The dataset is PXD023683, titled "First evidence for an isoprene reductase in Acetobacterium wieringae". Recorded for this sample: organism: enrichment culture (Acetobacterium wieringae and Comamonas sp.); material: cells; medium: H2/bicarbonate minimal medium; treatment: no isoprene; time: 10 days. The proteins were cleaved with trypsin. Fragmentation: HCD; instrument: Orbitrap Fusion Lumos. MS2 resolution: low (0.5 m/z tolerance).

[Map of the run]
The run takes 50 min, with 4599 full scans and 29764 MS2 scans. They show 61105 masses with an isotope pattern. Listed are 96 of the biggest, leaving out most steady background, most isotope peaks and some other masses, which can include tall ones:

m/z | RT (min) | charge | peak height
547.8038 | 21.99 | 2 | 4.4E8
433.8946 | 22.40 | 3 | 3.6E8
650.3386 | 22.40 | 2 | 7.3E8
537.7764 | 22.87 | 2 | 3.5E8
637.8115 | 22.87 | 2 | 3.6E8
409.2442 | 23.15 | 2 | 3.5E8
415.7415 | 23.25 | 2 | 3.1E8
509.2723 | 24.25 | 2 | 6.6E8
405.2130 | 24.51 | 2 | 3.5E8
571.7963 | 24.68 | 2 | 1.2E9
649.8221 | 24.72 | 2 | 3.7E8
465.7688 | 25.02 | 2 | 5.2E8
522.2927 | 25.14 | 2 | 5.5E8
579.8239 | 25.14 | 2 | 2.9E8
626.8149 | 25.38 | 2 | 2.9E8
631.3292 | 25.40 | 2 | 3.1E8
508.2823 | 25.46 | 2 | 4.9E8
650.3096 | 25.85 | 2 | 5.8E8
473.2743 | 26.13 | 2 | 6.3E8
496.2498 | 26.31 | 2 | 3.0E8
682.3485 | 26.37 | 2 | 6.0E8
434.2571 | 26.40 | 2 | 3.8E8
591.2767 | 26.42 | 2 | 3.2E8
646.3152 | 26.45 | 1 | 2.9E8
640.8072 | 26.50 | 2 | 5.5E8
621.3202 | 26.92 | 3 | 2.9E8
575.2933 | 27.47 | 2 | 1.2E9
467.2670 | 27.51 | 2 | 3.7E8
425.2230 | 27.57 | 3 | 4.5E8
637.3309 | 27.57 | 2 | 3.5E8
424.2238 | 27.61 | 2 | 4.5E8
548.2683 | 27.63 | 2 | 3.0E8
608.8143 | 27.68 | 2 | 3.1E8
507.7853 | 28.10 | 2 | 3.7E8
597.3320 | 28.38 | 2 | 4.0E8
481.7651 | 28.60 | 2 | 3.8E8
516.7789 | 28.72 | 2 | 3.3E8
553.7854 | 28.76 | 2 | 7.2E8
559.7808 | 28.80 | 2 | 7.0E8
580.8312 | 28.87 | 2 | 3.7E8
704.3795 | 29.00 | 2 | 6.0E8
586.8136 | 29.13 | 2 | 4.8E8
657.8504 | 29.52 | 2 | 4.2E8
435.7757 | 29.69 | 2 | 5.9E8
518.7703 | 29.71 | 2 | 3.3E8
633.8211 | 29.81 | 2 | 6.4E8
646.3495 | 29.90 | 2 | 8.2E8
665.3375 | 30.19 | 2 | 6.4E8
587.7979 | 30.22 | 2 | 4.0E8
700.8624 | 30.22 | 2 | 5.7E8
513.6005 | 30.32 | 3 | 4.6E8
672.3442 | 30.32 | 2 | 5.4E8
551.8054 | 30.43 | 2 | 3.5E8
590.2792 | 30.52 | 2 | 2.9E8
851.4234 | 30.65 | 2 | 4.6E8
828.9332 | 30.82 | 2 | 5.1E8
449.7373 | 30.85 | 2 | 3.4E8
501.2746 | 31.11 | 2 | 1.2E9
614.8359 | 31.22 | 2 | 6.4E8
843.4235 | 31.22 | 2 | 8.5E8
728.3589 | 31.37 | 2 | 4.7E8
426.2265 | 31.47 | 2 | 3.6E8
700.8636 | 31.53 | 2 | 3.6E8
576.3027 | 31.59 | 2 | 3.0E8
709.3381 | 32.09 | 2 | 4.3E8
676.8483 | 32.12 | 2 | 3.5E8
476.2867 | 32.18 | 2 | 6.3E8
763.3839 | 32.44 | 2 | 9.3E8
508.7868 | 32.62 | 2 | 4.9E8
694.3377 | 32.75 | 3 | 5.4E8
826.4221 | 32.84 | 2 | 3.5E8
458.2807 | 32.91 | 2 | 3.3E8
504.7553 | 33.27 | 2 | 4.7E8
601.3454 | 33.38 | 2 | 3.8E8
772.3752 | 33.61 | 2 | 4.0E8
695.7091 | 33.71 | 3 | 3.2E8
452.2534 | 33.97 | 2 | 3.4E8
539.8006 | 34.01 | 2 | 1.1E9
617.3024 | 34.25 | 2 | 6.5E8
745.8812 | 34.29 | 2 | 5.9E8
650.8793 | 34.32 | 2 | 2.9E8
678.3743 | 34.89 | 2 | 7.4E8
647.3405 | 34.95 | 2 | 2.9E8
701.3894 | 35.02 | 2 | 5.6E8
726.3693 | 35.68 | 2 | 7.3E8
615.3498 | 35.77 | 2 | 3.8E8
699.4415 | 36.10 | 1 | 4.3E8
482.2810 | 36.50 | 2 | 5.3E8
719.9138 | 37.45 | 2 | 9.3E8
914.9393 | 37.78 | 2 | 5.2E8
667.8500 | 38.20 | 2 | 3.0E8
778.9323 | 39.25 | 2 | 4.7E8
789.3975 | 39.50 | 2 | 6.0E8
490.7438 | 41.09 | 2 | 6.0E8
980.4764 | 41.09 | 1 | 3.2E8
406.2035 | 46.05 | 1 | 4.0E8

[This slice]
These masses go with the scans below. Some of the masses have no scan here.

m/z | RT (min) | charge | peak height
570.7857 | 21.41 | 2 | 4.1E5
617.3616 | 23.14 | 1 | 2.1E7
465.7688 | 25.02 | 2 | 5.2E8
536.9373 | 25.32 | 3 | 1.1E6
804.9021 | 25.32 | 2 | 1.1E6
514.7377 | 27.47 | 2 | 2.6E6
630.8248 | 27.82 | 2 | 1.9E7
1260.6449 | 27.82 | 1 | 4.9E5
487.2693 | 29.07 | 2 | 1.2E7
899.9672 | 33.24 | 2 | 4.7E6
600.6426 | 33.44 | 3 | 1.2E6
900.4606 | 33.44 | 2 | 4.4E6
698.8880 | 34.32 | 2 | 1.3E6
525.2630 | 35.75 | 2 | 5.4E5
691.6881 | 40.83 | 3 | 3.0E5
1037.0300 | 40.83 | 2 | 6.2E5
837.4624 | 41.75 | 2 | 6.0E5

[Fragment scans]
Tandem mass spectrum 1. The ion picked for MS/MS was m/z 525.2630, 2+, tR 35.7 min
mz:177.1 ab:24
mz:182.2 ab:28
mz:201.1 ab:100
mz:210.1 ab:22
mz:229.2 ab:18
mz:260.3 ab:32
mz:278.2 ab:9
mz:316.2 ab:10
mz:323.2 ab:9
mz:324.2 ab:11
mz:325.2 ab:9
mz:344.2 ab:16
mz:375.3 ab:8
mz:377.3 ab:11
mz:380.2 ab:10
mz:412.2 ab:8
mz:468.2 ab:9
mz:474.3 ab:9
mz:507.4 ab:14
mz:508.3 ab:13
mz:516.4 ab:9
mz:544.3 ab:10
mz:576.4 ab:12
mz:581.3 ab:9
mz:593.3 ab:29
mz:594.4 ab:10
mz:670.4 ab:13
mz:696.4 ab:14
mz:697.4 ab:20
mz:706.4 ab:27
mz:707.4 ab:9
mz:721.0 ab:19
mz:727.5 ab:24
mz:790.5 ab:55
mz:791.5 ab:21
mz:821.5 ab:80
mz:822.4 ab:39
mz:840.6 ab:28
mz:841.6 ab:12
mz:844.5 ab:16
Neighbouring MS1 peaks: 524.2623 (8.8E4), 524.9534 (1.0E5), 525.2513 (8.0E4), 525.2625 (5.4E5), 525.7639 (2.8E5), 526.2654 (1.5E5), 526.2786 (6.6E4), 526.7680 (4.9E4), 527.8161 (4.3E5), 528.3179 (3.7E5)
Candidates:
1. DLDLSEVMK, probability 99%
Peak labels: 201.1 a2, 229.2 b2, 260.3 y2-H2O, 278.2 y2, 316.2 a3, 344.2 b3, 377.3 y3, 516.4 precursor-H2O(2+), 544.3 b5, 593.3 y5, 594.4 y5 13C, 706.4 y6, 707.4 y6 13C, 821.5 y7, 822.4 y7 13C

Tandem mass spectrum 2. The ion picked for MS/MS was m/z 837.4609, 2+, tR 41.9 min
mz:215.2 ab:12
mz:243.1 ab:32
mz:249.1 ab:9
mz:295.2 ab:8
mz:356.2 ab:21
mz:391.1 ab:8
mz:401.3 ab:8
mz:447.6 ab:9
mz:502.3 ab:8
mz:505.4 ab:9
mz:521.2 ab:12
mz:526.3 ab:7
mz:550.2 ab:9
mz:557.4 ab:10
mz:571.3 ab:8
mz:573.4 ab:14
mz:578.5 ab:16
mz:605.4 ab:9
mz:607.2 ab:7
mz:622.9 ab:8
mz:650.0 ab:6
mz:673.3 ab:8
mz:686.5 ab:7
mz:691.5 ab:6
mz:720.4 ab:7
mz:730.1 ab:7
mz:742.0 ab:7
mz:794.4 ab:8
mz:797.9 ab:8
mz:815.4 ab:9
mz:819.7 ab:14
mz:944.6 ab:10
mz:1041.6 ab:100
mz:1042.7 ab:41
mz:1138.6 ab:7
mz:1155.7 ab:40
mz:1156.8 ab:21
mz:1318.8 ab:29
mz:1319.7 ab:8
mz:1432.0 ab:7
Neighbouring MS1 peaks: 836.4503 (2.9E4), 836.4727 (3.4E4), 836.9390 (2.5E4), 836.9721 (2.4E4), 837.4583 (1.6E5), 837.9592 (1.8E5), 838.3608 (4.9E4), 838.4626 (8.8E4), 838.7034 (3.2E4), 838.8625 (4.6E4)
Candidates:
1. LELYNPEELATIIR, probability 99%
Peak labels: 215.2 a2, 243.1 b2, 356.2 b3, 401.3 y3, 521.2 y9(2+), 573.4 y5, 578.5 y10(2+), 605.4 a5, 686.5 y6, 815.4 y7, 944.6 y8, 1041.6 y9, 1042.7 y9 13C, 1138.6 y10-NH3, 1155.7 y10, 1156.8 y10 13C, 1318.8 y11, 1319.7 y11 13C, 1432.0 y12

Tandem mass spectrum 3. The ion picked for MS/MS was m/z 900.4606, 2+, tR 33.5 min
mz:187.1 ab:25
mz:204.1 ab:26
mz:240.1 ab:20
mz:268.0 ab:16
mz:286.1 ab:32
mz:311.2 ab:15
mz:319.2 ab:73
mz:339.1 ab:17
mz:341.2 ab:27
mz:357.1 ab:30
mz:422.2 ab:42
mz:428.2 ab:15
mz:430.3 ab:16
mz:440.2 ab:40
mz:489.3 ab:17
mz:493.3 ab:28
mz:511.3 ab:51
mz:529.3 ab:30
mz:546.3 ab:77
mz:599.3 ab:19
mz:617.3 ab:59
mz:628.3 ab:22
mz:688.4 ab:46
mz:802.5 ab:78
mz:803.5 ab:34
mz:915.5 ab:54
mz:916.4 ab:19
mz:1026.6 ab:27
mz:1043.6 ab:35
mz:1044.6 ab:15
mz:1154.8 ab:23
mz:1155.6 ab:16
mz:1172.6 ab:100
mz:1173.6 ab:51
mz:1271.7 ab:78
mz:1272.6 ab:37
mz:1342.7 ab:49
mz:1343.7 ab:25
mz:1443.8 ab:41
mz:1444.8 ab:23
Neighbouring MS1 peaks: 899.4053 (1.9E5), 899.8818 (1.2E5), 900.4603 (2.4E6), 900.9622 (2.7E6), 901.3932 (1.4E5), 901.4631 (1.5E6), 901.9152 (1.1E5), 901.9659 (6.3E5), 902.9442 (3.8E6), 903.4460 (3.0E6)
Candidates:
1. EGVATAVEQINAAGGIN[+0.9840]GK, probability 98%
Peak labels: 187.1 b2, 204.1 y2, 268.0 b3-H2O, 286.1 b3, 319.2 y3, 339.1 b4-H2O, 357.1 b4, 430.3 a5, 440.2 b5-H2O, 489.3 y5, 511.3 b6-H2O, 529.3 b6, 546.3 y6, 599.3 y7-H2O, 617.3 y7, 628.3 b7, 688.4 y8, 802.5 y9, 803.5 y9 13C, 915.5 y10, 916.4 y10 13C, 1026.6 y11-NH3, 1043.6 y11, 1044.6 y11 13C, 1172.6 y12, 1173.6 y12 13C, 1271.7 y13, 1272.6 y13 13C, 1342.7 y14, 1343.7 y14 13C, 1443.8 y15, 1444.8 y15 13C

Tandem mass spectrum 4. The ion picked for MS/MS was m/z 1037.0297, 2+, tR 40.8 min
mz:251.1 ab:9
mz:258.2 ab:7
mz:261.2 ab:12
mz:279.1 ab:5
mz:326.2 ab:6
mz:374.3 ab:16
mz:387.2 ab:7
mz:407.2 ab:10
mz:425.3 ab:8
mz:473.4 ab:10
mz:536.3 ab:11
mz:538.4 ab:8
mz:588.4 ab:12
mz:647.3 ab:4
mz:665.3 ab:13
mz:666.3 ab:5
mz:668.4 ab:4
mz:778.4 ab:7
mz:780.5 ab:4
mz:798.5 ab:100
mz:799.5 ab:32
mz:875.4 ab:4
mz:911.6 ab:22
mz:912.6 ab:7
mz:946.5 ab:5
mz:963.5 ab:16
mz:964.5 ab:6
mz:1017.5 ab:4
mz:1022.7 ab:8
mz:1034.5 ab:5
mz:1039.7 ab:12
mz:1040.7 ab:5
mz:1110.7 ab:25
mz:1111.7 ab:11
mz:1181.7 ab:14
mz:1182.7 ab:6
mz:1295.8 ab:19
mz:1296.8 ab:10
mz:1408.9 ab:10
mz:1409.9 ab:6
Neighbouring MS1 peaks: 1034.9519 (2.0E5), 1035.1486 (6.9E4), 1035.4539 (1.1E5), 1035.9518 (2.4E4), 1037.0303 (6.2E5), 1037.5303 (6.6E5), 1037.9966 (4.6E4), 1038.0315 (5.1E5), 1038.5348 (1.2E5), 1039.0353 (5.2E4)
Candidates:
1. DYQEELNAAQIPIDVLGGK, probability 99%
Peak labels: 251.1 a2, 261.2 b2-H2O or y3, 279.1 b2, 374.3 y4, 407.2 b3, 473.4 y5, 536.3 b4, 588.4 y6, 647.3 b5-H2O, 665.3 b5, 666.3 b5 13C, 778.4 b6, 780.5 y8-H2O, 798.5 y8, 799.5 y8 13C, 875.4 b7-NH3, 911.6 y9, 912.6 y9 13C, 946.5 b8-NH3, 963.5 b8, 964.5 b8 13C, 1017.5 b9-NH3, 1022.7 y10-NH3, 1034.5 b9, 1039.7 y10, 1040.7 y10 13C, 1110.7 y11, 1111.7 y11 13C, 1181.7 y12, 1182.7 y12 13C, 1295.8 y13, 1296.8 y13 13C, 1408.9 y14, 1409.9 y14 13C

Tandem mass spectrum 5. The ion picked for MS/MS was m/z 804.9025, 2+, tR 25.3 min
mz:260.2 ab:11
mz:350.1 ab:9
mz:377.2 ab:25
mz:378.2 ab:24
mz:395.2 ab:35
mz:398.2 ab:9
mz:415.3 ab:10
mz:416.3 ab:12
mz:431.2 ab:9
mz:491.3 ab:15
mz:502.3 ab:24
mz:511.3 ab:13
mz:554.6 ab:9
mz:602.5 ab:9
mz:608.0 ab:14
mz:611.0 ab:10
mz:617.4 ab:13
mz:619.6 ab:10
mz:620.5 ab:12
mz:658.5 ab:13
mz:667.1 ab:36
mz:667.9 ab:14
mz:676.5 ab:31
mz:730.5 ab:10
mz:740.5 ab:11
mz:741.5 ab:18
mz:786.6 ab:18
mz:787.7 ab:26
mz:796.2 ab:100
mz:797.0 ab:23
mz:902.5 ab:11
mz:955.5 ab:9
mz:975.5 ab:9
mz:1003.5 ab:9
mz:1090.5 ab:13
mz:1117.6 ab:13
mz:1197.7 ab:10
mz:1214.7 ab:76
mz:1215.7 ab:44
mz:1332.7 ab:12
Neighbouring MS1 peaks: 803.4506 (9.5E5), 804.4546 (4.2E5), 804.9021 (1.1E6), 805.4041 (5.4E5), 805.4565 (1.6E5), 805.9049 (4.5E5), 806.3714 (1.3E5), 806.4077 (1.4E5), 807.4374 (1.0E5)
Candidates:
1. QEHPNTTAIDNQIK, probability 99%
Peak labels: 260.2 y2, 377.2 b3-H2O, 395.2 b3, 502.3 y4, 608.0 y11(2+), 617.4 y5, 676.5 y12(2+), 730.5 y6, 796.2 precursor-H2O(2+), 902.5 y8, 975.5 b9-NH3, 1003.5 y9, 1090.5 b10-NH3, 1117.6 y10, 1197.7 y11-NH3, 1214.7 y11, 1215.7 y11 13C, 1332.7 b12-NH3

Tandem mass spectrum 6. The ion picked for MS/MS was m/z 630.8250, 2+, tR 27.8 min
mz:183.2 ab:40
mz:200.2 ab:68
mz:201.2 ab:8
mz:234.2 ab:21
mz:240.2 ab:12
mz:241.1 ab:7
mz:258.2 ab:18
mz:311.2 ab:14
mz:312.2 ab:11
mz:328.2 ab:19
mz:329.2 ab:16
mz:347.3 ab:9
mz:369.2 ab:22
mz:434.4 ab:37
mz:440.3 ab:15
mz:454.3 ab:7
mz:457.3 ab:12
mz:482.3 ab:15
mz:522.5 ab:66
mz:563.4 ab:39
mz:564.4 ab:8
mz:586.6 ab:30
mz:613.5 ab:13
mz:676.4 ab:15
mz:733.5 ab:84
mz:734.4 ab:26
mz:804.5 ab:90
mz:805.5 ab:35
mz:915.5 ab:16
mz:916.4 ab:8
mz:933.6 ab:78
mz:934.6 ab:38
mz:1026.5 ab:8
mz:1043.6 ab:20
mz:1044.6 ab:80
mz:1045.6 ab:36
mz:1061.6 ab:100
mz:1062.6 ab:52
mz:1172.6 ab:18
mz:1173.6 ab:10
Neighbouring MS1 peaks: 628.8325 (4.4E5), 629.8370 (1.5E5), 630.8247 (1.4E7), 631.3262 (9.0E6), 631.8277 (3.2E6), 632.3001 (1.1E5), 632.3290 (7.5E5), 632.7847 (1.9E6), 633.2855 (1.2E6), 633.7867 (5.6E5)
Candidates:
1. AQQEAGLESLSK, probability 99%
Peak labels: 183.2 b2-NH3, 200.2 b2, 234.2 y2, 311.2 b3-NH3, 328.2 b3, 347.3 y3, 434.4 y4, 440.3 b4-NH3, 457.3 b4, 563.4 y5, 564.4 y5 13C, 586.6 y11-H2O(2+), 676.4 y6, 733.5 y7, 734.4 y7 13C, 804.5 y8, 805.5 y8 13C, 915.5 y9-H2O, 933.6 y9, 934.6 y9 13C, 1043.6 y10-H2O, 1044.6 y10-NH3, 1045.6 y10-NH3 13C, 1061.6 y10, 1062.6 y10 13C, 1172.6 y11-NH3, 1173.6 y11-NH3 13C

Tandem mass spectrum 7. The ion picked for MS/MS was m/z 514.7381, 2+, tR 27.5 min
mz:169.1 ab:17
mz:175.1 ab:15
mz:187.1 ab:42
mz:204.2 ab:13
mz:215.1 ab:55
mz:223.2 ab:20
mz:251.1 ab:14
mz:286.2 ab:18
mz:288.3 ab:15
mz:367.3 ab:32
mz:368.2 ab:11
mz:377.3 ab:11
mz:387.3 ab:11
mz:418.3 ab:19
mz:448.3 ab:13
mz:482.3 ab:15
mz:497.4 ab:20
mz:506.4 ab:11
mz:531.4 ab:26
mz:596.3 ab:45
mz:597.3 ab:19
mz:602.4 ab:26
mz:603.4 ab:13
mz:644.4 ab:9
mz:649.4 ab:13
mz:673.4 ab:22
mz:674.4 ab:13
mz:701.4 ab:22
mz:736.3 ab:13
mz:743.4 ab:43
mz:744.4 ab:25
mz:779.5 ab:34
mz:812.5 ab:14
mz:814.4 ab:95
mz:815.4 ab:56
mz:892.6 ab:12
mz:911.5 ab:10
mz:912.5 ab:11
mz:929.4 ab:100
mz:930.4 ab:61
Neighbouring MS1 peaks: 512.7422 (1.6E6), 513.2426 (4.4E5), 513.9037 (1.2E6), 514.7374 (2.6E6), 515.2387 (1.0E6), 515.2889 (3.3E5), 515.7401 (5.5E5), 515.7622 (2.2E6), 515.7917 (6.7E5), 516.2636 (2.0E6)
Candidates:
1. VDAFNDYGK, probability 99%
Peak labels: 187.1 a2, 204.2 y2, 215.1 b2, 286.2 b3, 367.3 y3, 368.2 y3 13C, 482.3 y4, 596.3 y5, 597.3 y5 13C, 743.4 y6, 744.4 y6 13C, 814.4 y7, 815.4 y7 13C, 911.5 y8-H2O, 912.5 y8-NH3, 929.4 y8, 930.4 y8 13C

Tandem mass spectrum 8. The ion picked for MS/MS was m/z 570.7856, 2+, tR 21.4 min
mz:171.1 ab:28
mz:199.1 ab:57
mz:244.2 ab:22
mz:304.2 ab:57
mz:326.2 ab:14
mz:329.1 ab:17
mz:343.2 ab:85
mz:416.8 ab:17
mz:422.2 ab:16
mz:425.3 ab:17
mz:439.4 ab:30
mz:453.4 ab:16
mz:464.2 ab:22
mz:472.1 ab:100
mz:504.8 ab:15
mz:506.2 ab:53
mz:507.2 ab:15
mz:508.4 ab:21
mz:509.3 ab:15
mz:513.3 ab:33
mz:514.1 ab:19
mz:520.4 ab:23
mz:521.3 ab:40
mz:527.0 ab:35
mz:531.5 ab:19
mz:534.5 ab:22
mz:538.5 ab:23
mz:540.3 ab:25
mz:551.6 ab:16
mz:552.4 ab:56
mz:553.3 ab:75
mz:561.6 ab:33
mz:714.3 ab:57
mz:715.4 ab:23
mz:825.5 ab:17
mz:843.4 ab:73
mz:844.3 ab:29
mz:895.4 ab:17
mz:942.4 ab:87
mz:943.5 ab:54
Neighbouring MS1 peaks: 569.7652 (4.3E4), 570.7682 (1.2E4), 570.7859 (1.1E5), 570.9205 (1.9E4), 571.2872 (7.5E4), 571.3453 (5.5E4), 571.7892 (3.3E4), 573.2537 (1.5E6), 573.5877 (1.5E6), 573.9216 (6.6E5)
Candidates:
1. VVVEGHTDER, probability 99%
Peak labels: 171.1 a2, 199.1 b2, 304.2 y2, 329.1 y5(2+), 422.2 y7(2+), 521.3 y9(2+), 561.6 precursor-H2O(2+), 714.3 y6, 715.4 y6 13C, 843.4 y7, 844.3 y7 13C, 942.4 y8, 943.5 y8 13C

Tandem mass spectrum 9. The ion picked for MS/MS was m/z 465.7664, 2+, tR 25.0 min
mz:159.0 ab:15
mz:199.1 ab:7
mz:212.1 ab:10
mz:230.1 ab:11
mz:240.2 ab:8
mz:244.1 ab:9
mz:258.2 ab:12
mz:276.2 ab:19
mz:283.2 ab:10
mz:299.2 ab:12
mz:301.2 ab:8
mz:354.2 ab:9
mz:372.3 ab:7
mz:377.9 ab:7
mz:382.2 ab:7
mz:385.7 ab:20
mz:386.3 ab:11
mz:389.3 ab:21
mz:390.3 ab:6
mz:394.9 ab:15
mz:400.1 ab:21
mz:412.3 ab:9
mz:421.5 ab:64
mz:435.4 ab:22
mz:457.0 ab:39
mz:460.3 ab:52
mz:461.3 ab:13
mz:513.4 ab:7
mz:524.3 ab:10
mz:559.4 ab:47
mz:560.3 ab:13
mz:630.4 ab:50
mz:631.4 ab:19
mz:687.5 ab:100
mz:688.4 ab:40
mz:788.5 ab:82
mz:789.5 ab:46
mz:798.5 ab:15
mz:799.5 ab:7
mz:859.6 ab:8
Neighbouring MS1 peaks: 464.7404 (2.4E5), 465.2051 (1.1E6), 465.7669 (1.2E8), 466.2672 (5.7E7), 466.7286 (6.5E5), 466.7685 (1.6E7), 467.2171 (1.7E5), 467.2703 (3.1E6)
Candidates:
1. AATGAVAIEK, probability 99%
Peak labels: 244.1 b3, 258.2 y2-H2O, 276.2 y2, 283.2 b4-H2O, 301.2 b4, 354.2 b5-H2O, 389.3 y3, 390.3 y3 13C, 394.9 y8(2+), 457.0 precursor-H2O(2+), 460.3 y4, 461.3 y4 13C, 524.3 b7-H2O, 559.4 y5, 560.3 y5 13C, 630.4 y6, 631.4 y6 13C, 687.5 y7, 688.4 y7 13C, 788.5 y8, 789.5 y8 13C, 859.6 y9

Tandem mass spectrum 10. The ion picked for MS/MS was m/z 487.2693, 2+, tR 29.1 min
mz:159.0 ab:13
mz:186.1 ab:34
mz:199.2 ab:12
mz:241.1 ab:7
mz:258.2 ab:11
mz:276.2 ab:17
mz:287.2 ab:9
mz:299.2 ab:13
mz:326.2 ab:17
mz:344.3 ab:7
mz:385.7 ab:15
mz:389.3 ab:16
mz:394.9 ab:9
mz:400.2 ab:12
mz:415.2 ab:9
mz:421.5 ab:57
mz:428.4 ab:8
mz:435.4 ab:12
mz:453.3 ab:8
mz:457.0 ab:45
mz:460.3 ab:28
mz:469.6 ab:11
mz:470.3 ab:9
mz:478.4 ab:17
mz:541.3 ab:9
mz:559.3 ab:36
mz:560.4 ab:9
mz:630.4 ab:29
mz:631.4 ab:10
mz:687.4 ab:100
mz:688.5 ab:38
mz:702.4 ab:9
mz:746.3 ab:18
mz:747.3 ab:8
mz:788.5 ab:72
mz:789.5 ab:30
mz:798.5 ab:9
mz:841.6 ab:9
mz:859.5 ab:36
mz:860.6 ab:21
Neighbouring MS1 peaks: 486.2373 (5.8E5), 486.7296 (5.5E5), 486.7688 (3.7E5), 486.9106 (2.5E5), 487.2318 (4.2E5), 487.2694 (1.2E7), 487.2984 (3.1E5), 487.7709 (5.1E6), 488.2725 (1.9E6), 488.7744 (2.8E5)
Against scan 9, the neutral mass is about 43.01 Da heavier. The peaks in common include scan 9's y3, y4, y5, y6, y7, y8, y8(2+) and y9. Shifted by that mass: that scan's b3 to 287.2.
Candidates:
1. [+43.0058]-AATGAVAIEK, probability 80%
Peak labels: 186.1 b2, 258.2 y2-H2O, 276.2 y2, 287.2 b3, 326.2 b4-H2O, 389.3 y3, 394.9 y8(2+), 415.2 b5, 421.5 y9-H2O(2+), 460.3 y4, 478.4 precursor-H2O(2+), 541.3 y5-H2O, 559.3 y5, 560.4 y5 13C, 630.4 y6, 631.4 y6 13C, 687.4 y7, 688.5 y7 13C, 788.5 y8, 789.5 y8 13C, 841.6 y9-H2O, 859.5 y9, 860.6 y9 13C

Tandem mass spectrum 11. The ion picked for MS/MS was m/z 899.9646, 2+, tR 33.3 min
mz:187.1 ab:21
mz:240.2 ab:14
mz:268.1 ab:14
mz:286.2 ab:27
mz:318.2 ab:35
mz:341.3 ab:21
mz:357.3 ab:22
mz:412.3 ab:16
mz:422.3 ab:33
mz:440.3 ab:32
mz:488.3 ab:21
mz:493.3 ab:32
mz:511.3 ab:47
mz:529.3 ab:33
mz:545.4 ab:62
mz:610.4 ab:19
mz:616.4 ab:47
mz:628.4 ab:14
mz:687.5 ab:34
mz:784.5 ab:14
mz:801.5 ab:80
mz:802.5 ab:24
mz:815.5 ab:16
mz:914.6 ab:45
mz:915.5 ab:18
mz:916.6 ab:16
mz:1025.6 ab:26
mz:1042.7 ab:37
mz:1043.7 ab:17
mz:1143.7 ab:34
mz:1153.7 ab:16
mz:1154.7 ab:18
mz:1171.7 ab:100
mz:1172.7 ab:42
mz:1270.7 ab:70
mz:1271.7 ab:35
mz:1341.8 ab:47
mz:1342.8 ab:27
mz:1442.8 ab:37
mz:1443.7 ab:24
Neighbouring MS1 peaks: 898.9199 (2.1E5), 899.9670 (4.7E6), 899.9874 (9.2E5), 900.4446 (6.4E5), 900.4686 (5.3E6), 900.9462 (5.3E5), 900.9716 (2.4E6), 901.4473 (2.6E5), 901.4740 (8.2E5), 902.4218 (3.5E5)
Compared with scan 3, the neutral mass is about 0.99 Da lighter. Shared peaks include that scan's b2, b3, b4, b6 and b7.
Candidates:
1. EGVATAVEQINAAGGINGK, probability 99%
Peak labels: 187.1 b2, 268.1 b3-H2O, 286.2 b3, 318.2 y3, 357.3 b4, 440.3 b5-H2O, 488.3 y5, 511.3 b6-H2O, 529.3 b6, 545.4 y6, 610.4 b7-H2O, 616.4 y7, 628.4 b7, 687.5 y8, 784.5 y9-NH3, 801.5 y9, 802.5 y9 13C, 914.6 y10, 915.5 y10 13C, 1025.6 y11-NH3, 1042.7 y11, 1043.7 y11 13C, 1153.7 y12-H2O, 1154.7 y12-NH3, 1171.7 y12, 1172.7 y12 13C, 1270.7 y13, 1271.7 y13 13C, 1341.8 y14, 1342.8 y14 13C, 1442.8 y15, 1443.7 y15 13C

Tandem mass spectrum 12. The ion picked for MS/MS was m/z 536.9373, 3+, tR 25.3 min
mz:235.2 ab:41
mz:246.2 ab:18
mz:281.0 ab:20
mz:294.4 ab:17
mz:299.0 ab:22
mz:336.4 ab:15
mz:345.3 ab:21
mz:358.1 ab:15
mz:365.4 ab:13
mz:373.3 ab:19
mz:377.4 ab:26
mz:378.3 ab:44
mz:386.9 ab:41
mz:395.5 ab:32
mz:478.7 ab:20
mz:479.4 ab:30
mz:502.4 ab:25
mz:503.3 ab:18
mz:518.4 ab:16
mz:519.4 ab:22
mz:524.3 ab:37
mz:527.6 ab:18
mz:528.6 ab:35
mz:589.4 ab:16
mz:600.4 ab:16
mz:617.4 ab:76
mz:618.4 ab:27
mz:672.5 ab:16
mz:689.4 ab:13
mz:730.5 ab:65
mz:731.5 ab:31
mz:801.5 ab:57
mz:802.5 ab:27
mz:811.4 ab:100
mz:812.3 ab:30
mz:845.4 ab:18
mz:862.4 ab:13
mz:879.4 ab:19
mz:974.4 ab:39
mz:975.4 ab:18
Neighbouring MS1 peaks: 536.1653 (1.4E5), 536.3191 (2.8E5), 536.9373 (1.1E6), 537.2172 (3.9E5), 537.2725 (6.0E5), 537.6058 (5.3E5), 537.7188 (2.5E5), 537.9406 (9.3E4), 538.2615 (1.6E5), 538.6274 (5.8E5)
Same neutral mass as scan 5, at another charge and at about the same time. The peaks in common include scan 5's y4, y5 and y6.
Candidates:
1. QEHPNTTAIDNQIK, probability 99%
Peak labels: 502.4 y4, 589.4 b5-NH3, 600.4 y5-NH3, 617.4 y5, 618.4 y5 13C, 689.4 b6-H2O, 730.5 y6, 731.5 y6 13C, 801.5 y7, 802.5 y7 13C, 862.4 b8-NH3, 879.4 b8

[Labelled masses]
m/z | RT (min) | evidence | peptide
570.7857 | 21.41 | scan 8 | VVVEGHTDER
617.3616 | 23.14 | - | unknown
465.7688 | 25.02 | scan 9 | AATGAVAIEK
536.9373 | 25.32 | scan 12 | QEHPNTTAIDNQIK
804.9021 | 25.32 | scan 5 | QEHPNTTAIDNQIK
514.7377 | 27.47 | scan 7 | VDAFNDYGK
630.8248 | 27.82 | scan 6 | AQQEAGLESLSK
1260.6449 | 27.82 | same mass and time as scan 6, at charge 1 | AQQEAGLESLSK
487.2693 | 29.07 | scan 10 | [+43.0058]-AATGAVAIEK (uncertain)
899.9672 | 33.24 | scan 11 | EGVATAVEQINAAGGINGK
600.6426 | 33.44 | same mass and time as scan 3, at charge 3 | EGVATAVEQINAAGGIN[+0.9840]GK
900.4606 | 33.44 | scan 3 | EGVATAVEQINAAGGIN[+0.9840]GK
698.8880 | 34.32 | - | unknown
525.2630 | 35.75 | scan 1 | DLDLSEVMK
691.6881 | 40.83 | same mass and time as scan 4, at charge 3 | DYQEELNAAQIPIDVLGGK
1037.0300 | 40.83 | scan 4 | DYQEELNAAQIPIDVLGGK
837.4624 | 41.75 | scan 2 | LELYNPEELATIIR